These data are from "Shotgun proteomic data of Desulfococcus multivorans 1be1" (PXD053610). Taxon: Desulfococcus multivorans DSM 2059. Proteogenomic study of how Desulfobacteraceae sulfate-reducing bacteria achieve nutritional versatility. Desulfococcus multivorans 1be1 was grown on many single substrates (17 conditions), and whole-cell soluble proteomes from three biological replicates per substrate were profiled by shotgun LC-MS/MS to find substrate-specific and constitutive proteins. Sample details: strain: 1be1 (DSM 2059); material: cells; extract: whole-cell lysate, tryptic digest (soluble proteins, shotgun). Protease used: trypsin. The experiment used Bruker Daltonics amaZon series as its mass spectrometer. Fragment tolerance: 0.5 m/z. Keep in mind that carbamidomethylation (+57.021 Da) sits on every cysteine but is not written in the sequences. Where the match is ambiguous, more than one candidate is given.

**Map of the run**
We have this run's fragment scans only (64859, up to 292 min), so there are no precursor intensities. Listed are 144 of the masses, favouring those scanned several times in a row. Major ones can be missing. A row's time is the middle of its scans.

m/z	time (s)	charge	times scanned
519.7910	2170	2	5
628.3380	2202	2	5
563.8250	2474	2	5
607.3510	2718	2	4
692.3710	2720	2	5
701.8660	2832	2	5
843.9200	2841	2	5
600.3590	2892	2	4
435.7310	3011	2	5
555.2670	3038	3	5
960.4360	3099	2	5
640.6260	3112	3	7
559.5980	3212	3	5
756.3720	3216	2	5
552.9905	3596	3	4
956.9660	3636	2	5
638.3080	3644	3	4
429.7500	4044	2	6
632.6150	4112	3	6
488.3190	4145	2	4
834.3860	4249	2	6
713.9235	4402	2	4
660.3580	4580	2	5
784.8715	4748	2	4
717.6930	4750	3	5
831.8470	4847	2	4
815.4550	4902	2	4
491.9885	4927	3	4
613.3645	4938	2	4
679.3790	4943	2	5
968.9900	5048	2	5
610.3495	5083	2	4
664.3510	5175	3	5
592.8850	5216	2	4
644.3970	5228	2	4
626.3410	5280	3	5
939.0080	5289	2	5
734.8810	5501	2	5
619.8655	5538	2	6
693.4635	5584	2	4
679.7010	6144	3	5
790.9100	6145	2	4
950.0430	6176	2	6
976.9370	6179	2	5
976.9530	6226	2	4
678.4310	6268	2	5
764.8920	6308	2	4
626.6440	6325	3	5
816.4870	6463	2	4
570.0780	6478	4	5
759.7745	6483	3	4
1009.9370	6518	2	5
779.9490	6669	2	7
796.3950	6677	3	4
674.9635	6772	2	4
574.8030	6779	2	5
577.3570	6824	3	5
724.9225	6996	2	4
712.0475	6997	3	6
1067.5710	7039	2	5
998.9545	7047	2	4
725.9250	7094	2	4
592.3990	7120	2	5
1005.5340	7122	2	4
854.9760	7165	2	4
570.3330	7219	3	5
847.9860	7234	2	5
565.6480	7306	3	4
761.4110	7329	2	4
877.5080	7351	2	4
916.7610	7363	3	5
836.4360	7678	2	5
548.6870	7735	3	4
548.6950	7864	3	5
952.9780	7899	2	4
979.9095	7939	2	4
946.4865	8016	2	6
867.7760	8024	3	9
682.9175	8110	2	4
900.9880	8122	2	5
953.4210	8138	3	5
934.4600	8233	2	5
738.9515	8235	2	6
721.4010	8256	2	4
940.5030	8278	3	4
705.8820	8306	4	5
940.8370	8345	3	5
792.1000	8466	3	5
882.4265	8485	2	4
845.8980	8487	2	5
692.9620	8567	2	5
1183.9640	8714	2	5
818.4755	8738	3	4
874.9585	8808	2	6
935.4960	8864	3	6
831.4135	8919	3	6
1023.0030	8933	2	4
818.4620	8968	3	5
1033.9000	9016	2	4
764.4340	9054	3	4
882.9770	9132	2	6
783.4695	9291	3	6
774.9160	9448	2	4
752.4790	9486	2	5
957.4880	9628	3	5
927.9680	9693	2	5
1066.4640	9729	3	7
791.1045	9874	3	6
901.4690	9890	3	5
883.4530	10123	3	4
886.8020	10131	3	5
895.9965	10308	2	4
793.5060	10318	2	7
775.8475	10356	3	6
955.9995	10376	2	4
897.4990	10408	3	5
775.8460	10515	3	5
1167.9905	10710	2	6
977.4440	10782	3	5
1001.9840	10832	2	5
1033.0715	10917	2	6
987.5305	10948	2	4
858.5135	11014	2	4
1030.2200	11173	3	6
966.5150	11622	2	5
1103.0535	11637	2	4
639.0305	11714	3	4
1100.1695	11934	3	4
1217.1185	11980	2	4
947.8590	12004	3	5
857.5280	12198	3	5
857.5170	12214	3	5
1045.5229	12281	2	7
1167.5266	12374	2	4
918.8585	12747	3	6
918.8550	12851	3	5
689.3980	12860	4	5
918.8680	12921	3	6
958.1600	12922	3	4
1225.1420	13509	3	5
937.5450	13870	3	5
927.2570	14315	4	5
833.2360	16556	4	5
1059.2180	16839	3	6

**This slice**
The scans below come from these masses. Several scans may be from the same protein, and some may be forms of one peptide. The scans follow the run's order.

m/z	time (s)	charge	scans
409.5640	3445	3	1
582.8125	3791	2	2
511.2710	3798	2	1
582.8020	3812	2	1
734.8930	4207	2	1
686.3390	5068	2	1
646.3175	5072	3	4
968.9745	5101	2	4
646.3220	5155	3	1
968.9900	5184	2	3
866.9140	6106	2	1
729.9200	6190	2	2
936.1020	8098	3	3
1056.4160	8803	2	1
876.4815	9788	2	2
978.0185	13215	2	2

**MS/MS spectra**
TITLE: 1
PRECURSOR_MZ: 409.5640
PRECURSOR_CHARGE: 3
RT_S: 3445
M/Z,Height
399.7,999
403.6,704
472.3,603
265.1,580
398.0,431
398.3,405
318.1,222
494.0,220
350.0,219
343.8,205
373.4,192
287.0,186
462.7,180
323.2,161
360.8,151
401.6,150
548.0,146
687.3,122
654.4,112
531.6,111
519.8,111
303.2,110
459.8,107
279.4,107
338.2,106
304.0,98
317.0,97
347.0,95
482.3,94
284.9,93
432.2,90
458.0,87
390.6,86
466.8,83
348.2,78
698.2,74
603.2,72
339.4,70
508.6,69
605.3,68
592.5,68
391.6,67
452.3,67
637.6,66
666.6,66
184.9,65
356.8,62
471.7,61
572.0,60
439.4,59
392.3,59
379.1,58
Annotated peaks: no ion series assigned
Candidate peptides: no peptide assigned

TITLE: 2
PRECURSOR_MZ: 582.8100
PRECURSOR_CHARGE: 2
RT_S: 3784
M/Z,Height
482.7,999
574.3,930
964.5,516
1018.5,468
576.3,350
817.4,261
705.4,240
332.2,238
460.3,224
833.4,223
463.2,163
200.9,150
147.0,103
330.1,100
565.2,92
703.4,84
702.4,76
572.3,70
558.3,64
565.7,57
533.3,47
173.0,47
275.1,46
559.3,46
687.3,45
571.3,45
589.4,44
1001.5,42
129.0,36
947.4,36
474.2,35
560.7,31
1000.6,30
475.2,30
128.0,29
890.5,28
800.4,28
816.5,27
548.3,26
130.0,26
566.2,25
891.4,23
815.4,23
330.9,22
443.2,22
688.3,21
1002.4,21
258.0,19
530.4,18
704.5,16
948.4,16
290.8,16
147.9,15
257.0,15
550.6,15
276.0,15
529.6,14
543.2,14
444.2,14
Annotated peaks:
129.0  y1-H2O
147.0  y1
275.1  y2
330.1  b3-H2O
332.2  y3
443.2  y4-NH3
460.3  y4
463.2  b4
482.7  y8++
533.3  y9++
548.3  a5
558.3  b5-H2O
571.3  y5-H2O
572.3  y5-NH3
576.3  b5
589.4  y5
687.3  b6-H2O
688.3  b6-H2O isotope
702.4  y6
705.4  b6
800.4  y7-NH3
815.4  b7-H2O
816.5  b7-NH3
817.4  y7
833.4  b7
890.5  b8
947.4  y8-NH3
948.4  y8-NH3 isotope
964.5  y8
1000.6  b9-H2O
1001.5  b9-NH3
1002.4  b9-NH3 isotope
1018.5  b9
Candidate peptides:
  VTFDIEQGQK: near certain, 99%
From: Cold-shock DNA-binding domain protein (dsmv_0955, S7VDW4)

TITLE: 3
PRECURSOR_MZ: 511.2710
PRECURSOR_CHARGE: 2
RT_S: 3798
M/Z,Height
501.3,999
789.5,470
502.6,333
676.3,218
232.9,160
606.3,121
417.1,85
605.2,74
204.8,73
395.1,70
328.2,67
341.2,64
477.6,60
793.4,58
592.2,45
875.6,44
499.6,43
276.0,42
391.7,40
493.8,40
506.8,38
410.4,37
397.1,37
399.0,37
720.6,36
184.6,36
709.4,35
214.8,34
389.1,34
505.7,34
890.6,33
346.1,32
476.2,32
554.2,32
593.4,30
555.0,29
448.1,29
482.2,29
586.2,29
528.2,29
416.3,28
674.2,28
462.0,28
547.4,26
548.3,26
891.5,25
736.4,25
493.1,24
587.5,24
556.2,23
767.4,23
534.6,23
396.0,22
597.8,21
Annotated peaks:
232.9  b2
276.0  y2
328.2  b3-H2O
346.1  b3
417.1  b4
476.2  y4
502.6  precursor-H2O++
528.2  b5-H2O
676.3  y6
789.5  y7
Candidate peptides:
  MTLAESLEK: near certain, 99%
From: Lysine--tRNA ligase (lysS, S7TF40)

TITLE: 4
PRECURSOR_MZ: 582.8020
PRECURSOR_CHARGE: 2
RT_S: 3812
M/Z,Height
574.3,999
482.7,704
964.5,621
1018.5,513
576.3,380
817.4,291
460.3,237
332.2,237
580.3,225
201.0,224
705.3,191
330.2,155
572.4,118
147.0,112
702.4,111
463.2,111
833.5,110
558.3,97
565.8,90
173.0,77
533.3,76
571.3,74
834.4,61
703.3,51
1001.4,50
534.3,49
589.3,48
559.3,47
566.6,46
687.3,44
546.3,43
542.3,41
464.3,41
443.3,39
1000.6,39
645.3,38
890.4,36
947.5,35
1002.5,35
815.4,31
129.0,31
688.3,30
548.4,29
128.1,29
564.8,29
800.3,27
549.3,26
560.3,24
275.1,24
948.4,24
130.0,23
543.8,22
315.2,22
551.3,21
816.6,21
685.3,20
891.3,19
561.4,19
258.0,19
The same precursor as scan 2 and at about the same time. The peaks in common include scan 2's y3, y4, y5, y6, y7, y8, y8++ and y9++.
Annotated peaks:
129.0  y1-H2O
147.0  y1
201.0  b2
275.1  y2
315.2  y3-NH3
330.2  b3-H2O
332.2  y3
443.3  y4-NH3
460.3  y4
463.2  b4
464.3  b4 isotope
482.7  y8++
533.3  y9++
548.4  a5
558.3  b5-H2O
559.3  b5-H2O isotope
571.3  y5-H2O
576.3  b5
589.3  y5
685.3  y6-NH3
687.3  b6-H2O
702.4  y6
703.3  y6 isotope
705.3  b6
800.3  y7-NH3
815.4  b7-H2O
816.6  b7-H2O isotope
817.4  y7
833.5  b7
834.4  b7 isotope
890.4  b8
891.3  b8 isotope
947.5  y8-NH3
948.4  y8-NH3 isotope
964.5  y8
1000.6  b9-H2O
1001.4  b9-NH3
1002.5  b9-NH3 isotope
1018.5  b9
Candidate peptides:
  VTFDIEQGQK: near certain, 99%
From: Cold-shock DNA-binding domain protein (dsmv_0955, S7VDW4)

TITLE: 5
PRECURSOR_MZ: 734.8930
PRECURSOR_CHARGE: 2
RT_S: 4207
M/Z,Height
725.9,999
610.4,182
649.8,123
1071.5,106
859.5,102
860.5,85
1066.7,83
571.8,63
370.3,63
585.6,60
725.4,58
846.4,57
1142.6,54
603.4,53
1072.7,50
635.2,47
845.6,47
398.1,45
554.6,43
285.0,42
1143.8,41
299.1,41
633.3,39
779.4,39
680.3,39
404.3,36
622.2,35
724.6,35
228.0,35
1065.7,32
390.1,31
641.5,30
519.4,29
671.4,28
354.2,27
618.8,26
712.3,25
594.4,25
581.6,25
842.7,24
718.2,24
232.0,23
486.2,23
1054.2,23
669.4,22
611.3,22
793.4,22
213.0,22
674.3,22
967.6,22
Annotated peaks:
228.0  b3
370.3  a5
398.1  b5
404.3  y3
571.8  y10++
610.4  b7
611.3  b7 isotope
633.3  y5
649.8  y12++
725.9  precursor-H2O++
859.5  y7
1065.7  b11
1071.5  y9
1072.7  y9 isotope
1142.6  y10
Candidate peptides:
  IGGVAPDILNDKEK: near certain, 99%
From: Lysine--tRNA ligase (lysS, S7TF40)

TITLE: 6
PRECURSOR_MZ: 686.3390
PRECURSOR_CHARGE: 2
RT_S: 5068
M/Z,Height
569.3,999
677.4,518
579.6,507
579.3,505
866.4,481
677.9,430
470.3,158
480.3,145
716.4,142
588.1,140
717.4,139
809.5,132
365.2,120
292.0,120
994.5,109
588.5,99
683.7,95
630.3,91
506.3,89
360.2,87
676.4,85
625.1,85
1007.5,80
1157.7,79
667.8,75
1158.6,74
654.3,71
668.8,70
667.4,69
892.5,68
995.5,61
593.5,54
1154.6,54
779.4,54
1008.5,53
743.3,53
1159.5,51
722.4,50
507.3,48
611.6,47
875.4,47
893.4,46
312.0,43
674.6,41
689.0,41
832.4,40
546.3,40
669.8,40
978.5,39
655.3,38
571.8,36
Annotated peaks:
360.2  b3-H2O
365.2  y3
480.3  y4
506.3  b4
546.3  b5-NH3
579.6  y10++
593.5  y5
677.4  precursor-H2O++
722.4  y6
779.4  b7
809.5  y7
866.4  y8
875.4  b8-NH3
892.5  b8
893.4  b8 isotope
994.5  y9
995.5  y9 isotope
1007.5  b9
1008.5  b9 isotope
1154.6  b10
Candidate peptides:
  ITYQGSEIDFAK: near certain, 99%
From: Lysine--tRNA ligase (lysS, S7TF40)

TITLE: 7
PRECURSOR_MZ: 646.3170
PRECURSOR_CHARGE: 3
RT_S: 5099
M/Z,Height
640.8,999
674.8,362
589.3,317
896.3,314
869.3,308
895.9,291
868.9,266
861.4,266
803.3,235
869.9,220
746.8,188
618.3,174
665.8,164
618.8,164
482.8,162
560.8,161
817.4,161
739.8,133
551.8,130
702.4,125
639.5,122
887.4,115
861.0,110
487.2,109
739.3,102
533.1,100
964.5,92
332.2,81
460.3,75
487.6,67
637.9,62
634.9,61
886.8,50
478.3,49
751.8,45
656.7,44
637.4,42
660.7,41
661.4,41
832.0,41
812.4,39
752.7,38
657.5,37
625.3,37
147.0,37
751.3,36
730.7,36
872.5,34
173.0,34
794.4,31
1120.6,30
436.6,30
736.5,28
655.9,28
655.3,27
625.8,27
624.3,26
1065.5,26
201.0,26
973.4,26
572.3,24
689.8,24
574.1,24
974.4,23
Relative to scan 2, this peptide measures about 772.32 Da heavier. Shared peaks include that scan's y3, y4, y5, y6, y7, y8, y8++ and y9++.
Annotated peaks:
147.0  y1
201.0  b2
332.2  y3
436.6  b8++
460.3  y4
482.8  y8++
487.2  b9++
533.1  y9++
551.8  b10-H2O++
560.8  b10++
572.3  y5-NH3
589.3  y5
618.3  b11++
640.8  precursor-H2O+++
665.8  b12-H2O++
674.8  b12++
702.4  y6
739.8  b13++
746.8  y13++
803.3  b14++
817.4  y7
832.0  b15++
869.3  y15++
872.5  b8
896.3  b16++
964.5  y8
973.4  b9
1065.5  y9
1120.6  b10
Candidate peptides:
  SLDEGDRVTFDIEQGQK: near certain, 99%
From: Cold-shock DNA-binding domain protein (dsmv_0955, S7VDW4)

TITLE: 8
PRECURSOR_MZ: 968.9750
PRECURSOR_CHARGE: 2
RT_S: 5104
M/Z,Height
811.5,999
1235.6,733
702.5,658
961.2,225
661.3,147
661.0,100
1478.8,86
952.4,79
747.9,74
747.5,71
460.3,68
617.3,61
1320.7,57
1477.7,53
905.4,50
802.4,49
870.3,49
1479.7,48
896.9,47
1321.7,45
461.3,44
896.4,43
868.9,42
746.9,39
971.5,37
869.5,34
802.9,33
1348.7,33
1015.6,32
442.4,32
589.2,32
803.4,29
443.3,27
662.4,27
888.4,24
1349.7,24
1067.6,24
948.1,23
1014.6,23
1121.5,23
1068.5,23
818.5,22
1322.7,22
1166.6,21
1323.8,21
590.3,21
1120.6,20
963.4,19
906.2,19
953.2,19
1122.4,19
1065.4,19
Same neutral mass as scan 7, at another charge and at about the same time. The peaks in common include that scan's b10, y4, y6 and y13++.
Annotated peaks:
460.3  y4
617.3  b6
661.3  y11++
702.5  y6
746.9  y13++
811.5  y14++
1120.6  b10
1235.6  b11
1348.7  b12
1349.7  b12 isotope
1477.7  b13
Candidate peptides:
  SLDEGDRVTFDIEQGQK: near certain, 99%
From: Cold-shock DNA-binding domain protein (dsmv_0955, S7VDW4)

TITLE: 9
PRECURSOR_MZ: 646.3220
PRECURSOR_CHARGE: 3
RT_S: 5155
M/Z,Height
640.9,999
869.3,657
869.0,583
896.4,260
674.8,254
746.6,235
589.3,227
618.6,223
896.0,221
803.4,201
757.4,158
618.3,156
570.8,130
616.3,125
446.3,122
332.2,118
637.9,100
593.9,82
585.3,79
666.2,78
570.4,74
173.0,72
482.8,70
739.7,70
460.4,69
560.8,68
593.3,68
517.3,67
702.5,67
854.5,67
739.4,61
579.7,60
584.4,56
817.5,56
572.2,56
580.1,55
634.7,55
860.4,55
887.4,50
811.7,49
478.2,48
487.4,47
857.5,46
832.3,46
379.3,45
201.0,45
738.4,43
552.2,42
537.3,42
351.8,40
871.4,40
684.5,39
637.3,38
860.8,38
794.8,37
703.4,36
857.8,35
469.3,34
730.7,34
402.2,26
Same precursor as scan 7. Recurring here: scan 7's b16++, y3, y4, y5, y6, y7, y8++ and y15++.
Annotated peaks:
332.2  y3
460.4  y4
482.8  y8++
487.4  b9++
560.8  b10++
589.3  y5
618.6  b11++
674.8  b12++
684.5  y6-H2O
702.5  y6
703.4  y6 isotope
739.4  b13++
803.4  b14++
817.5  y7
869.3  y15++
896.0  b16++
Candidate peptides:
  SLDEGDRVTFDIEQGQK: near certain, 99%
From: Cold-shock DNA-binding domain protein (dsmv_0955, S7VDW4)

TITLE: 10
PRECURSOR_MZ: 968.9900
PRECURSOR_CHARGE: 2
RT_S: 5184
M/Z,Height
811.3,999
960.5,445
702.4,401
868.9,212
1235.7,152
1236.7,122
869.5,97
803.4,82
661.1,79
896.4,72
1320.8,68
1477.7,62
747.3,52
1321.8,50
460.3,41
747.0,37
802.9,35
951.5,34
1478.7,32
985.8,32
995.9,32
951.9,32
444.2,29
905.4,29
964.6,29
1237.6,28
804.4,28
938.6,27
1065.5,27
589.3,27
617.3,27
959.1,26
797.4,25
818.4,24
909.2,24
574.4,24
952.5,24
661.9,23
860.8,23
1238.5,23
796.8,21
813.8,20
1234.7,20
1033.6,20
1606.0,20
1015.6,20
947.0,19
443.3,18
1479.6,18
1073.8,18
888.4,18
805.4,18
Same neutral mass as scan 9, in a different charge state and at about the same time. Recurring here: that scan's b14++, y4, y6 and y15++.
Annotated peaks:
443.3  y4-NH3
460.3  y4
617.3  b6
661.1  y11++
702.4  y6
747.0  y13++
803.4  b14++
811.3  y14++
868.9  y15++
964.6  y8
1065.5  y9
1235.7  b11
1236.7  b11 isotope
1320.8  y11
1321.8  y11 isotope
1477.7  b13
1478.7  b13 isotope
Candidate peptides:
  SLDEGDRVTFDIEQGQK: near certain, 99%
From: Cold-shock DNA-binding domain protein (dsmv_0955, S7VDW4)

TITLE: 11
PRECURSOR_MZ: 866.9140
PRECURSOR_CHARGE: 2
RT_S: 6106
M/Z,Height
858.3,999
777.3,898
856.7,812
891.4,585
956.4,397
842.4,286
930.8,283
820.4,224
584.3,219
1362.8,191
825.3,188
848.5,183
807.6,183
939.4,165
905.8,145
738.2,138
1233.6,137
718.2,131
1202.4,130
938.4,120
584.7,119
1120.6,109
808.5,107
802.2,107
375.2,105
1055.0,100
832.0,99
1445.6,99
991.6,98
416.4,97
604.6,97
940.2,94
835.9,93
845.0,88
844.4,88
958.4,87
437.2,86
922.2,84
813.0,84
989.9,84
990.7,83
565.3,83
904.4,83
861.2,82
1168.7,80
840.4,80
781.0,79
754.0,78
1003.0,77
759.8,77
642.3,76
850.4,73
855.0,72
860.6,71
Annotated peaks:
437.2  y3
565.3  y4
777.3  y6
825.3  b7-NH3
842.4  b7
858.3  precursor-H2O++
891.4  y7
938.4  b8-H2O
939.4  b8-NH3
940.2  b8-NH3 isotope
956.4  b8
1233.6  y10
Candidate peptides:
  CPLEQTLNPDQFDR: near certain, 99%
From: Beta-lactamase domain protein (dsmv_1232, S7U187)

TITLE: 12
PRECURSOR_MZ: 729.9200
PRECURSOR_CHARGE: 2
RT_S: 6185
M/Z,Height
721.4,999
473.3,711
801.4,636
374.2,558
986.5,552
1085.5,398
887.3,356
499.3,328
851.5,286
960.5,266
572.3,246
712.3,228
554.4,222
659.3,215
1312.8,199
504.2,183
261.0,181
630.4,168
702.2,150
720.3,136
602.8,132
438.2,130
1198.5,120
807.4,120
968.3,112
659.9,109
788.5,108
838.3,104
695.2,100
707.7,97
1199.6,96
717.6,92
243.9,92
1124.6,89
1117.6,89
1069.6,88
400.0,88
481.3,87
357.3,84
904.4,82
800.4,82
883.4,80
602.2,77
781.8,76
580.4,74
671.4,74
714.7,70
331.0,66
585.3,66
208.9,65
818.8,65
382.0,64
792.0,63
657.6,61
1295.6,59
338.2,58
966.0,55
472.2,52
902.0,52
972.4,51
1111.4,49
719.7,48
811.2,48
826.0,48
Annotated peaks:
261.0  y2
357.3  y3-NH3
374.2  y3
473.3  y4
481.3  b6-H2O
499.3  b6
572.3  y5
602.8  y11++
659.3  b7
671.4  y6
788.5  b8
800.4  y7
887.3  b9
960.5  y8
986.5  b10
1085.5  b11
1198.5  b12
1199.6  b12 isotope
1295.6  b13-NH3
Candidate peptides:
  AALSGVCEVVVLNK: near certain, 99%
From: Beta-lactamase domain protein (dsmv_3776, S7U5P5)

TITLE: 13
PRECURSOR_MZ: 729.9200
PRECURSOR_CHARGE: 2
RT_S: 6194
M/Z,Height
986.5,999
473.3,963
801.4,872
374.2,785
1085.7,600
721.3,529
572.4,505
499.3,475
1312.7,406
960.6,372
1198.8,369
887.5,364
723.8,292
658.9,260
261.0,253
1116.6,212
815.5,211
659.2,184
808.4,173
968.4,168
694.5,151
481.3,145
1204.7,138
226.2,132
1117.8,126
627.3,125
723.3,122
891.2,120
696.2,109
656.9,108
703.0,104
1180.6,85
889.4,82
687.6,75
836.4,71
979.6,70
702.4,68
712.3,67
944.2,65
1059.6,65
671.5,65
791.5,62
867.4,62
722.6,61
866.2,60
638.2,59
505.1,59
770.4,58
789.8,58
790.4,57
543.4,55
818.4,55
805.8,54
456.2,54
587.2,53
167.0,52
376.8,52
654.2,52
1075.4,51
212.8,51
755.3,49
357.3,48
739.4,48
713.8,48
The same precursor as scan 12 and at about the same time. The peaks in common include scan 12's b11, b12, y2, y3, y4, y5, y6 and y8.
Annotated peaks:
261.0  y2
357.3  y3-NH3
374.2  y3
473.3  y4
481.3  b6-H2O
499.3  b6
572.4  y5
658.9  y12++
671.5  y6
694.5  y13++
721.3  precursor-H2O++
770.4  b8-H2O
887.5  b9
960.6  y8
968.4  b10-H2O
986.5  b10
1059.6  y9
1085.7  b11
1116.6  y10
1117.8  y10 isotope
1180.6  b12-H2O
1198.8  b12
1312.7  b13
Candidate peptides:
  AALSGVCEVVVLNK: near certain, 99%
From: Beta-lactamase domain protein (dsmv_3776, S7U5P5)

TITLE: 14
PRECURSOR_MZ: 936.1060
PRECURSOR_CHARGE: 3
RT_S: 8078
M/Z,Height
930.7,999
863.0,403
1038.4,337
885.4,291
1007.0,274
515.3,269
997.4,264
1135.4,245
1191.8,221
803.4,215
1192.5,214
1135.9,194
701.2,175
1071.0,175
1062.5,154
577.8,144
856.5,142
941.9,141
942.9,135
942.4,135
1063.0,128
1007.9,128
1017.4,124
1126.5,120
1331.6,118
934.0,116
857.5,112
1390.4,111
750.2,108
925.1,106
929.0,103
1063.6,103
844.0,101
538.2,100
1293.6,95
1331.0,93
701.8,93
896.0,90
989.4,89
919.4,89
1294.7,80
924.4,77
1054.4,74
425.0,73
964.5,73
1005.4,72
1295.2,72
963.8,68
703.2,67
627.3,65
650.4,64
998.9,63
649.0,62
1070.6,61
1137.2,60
Annotated peaks:
425.0  b4
538.2  b5
577.8  y11++
627.3  y12++
701.2  y13++
750.2  y14++
844.0  y23+++
856.5  y16++
863.0  y24+++
885.4  y17++
924.4  b8
941.9  y18++
963.8  b17++
1017.4  y10
1038.4  b9
1071.0  y20++
1135.4  y21++
1191.8  y22++
1192.5  b11
1293.6  y24++
1331.0  b25++
Candidate peptides:
  GYGFIEQENGPDVFVHHSGINASGFK: near certain, 99%
From: Cold-shock DNA-binding domain protein (dsmv_0955, S7VDW4)

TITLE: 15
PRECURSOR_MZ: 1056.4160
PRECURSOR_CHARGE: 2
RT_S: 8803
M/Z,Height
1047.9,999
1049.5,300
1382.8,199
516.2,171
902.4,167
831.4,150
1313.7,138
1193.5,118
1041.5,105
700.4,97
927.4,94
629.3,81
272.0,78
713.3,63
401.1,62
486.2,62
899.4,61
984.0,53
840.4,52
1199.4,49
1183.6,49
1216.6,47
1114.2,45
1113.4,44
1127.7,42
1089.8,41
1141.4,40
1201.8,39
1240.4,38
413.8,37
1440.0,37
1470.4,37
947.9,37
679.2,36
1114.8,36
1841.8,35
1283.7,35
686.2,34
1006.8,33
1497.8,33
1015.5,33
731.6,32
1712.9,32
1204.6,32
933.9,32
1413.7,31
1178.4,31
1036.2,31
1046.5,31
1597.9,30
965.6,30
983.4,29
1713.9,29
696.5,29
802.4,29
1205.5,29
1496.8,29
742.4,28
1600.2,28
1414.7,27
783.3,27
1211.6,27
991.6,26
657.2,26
Annotated peaks: no ion series assigned
Candidate peptides: unidentified

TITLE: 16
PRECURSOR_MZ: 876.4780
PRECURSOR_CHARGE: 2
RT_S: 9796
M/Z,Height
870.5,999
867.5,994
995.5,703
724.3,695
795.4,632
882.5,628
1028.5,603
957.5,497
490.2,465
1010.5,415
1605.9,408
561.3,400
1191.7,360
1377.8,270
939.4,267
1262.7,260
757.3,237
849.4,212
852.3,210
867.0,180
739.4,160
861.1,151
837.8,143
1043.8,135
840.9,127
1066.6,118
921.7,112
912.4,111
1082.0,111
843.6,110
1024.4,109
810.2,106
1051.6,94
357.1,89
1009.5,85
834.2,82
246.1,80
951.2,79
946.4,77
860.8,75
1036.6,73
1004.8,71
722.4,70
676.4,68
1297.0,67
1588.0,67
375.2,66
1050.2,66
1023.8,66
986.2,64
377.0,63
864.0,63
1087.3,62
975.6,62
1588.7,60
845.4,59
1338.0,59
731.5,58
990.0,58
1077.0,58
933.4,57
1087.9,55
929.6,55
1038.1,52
Annotated peaks:
246.1  y2
375.2  y3
490.2  y4
561.3  y5
724.3  y6
739.4  b8-H2O
757.3  b8
795.4  y7
867.5  precursor-H2O++
870.5  b9
882.5  y8
929.6  a10
939.4  b10-H2O
957.5  b10
995.5  y9
1010.5  b11-H2O
1028.5  b11
1066.6  y10
1191.7  b12
1262.7  b13
1377.8  b14
1605.9  b16
Candidate peptides:
  VSDIIASAISAYADEVK: near certain, 99%
From: 3-methyl-2-oxobutanoate hydroxymethyltransferase (panB, S7TGY8)

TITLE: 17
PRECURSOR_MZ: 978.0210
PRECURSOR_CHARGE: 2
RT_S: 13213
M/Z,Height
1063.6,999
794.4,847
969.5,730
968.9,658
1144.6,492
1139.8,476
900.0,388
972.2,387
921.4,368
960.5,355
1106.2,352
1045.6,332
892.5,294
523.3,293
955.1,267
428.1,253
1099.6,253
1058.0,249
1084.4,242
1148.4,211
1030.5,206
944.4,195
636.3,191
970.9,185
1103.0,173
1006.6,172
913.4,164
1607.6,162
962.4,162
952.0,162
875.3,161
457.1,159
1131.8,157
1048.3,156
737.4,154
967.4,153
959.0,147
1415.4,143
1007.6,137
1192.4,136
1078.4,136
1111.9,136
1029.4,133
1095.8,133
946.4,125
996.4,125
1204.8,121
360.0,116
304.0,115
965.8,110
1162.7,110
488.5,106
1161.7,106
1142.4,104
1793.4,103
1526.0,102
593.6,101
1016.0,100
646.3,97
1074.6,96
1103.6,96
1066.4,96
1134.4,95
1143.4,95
Annotated peaks:
523.3  y4
636.3  y5
646.3  b6
737.4  y6
794.4  y7
875.3  b8-NH3
892.5  b8
921.4  a9
968.9  precursor-H2O++
1006.6  y9
1007.6  y9 isotope
1063.6  y10
1144.6  b11-NH3
1161.7  b11
1162.7  y11
Candidate peptides:
  QMDVGDFVGLVGTLFQTK: likely, 75%
  QMDVGDFVGVLGTLFQTK: long shot, 10%
From: Lysine--tRNA ligase (lysS, S7TF40), if the peptide is right

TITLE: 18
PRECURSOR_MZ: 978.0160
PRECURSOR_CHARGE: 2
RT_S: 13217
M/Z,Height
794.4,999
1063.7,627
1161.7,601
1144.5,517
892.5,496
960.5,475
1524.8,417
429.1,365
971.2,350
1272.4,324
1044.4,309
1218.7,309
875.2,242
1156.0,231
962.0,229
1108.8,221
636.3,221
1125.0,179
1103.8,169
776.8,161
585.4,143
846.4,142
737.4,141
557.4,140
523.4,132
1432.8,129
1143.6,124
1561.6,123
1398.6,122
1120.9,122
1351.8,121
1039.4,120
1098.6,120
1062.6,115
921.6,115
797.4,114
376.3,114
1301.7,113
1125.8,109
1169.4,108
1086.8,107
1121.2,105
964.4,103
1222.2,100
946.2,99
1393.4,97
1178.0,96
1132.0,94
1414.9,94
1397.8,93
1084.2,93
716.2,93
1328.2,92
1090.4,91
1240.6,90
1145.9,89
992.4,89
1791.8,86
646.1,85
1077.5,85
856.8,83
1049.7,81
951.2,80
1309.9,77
Annotated peaks:
376.3  y3
523.4  y4
636.3  y5
646.1  b6
737.4  y6
794.4  y7
892.5  b8
1044.4  b10-H2O
1062.6  b10
1063.7  y10
1143.6  b11-H2O
1144.5  b11-NH3
1161.7  b11
1218.7  b12
1301.7  b13-H2O
1309.9  y12
1414.9  b14-H2O
1432.8  b14
1791.8  b17-NH3
Candidate peptides:
  QMDVGDFVGLVGTLFQTK: very likely, 90%
From: Lysine--tRNA ligase (lysS, S7TF40)

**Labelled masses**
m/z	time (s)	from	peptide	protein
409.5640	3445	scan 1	no label	-
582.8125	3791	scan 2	VTFDIEQGQK	Cold-shock DNA-binding domain protein (S7VDW4)
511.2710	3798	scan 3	MTLAESLEK	lysS
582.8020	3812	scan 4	VTFDIEQGQK	Cold-shock DNA-binding domain protein (S7VDW4)
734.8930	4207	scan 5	IGGVAPDILNDKEK	lysS
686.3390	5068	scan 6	ITYQGSEIDFAK	lysS
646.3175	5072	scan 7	SLDEGDRVTFDIEQGQK	Cold-shock DNA-binding domain protein (S7VDW4)
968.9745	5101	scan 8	SLDEGDRVTFDIEQGQK	Cold-shock DNA-binding domain protein (S7VDW4)
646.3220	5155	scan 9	SLDEGDRVTFDIEQGQK	Cold-shock DNA-binding domain protein (S7VDW4)
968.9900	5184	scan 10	SLDEGDRVTFDIEQGQK	Cold-shock DNA-binding domain protein (S7VDW4)
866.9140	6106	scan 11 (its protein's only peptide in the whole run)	CPLEQTLNPDQFDR	Beta-lactamase domain protein (S7U187) (rests on one peptide)
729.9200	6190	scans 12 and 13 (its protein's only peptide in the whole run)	AALSGVCEVVVLNK	Beta-lactamase domain protein (S7U5P5) (rests on one peptide)
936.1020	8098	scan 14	GYGFIEQENGPDVFVHHSGINASGFK	Cold-shock DNA-binding domain protein (S7VDW4)
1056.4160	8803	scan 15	no label	-
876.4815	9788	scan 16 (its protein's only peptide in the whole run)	VSDIIASAISAYADEVK	panB (rests on one peptide)
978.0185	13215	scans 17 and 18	QMDVGDFVGLVGTLFQTK	lysS

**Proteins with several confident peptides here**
- Scans 2, 4, 7, 8, 9, 10 and 14: 3 peptides of Cold-shock DNA-binding domain protein (dsmv_0955, S7VDW4). These scans cover residues 14-56 of its 66 residues.
- Scans 3, 5, 6 and 18: 4 peptides of Lysine--tRNA ligase (lysS, S7TF40). These scans cover residues 102-119, 298-309 and 314-336 of its 490 residues. Scan 17 may belong here too.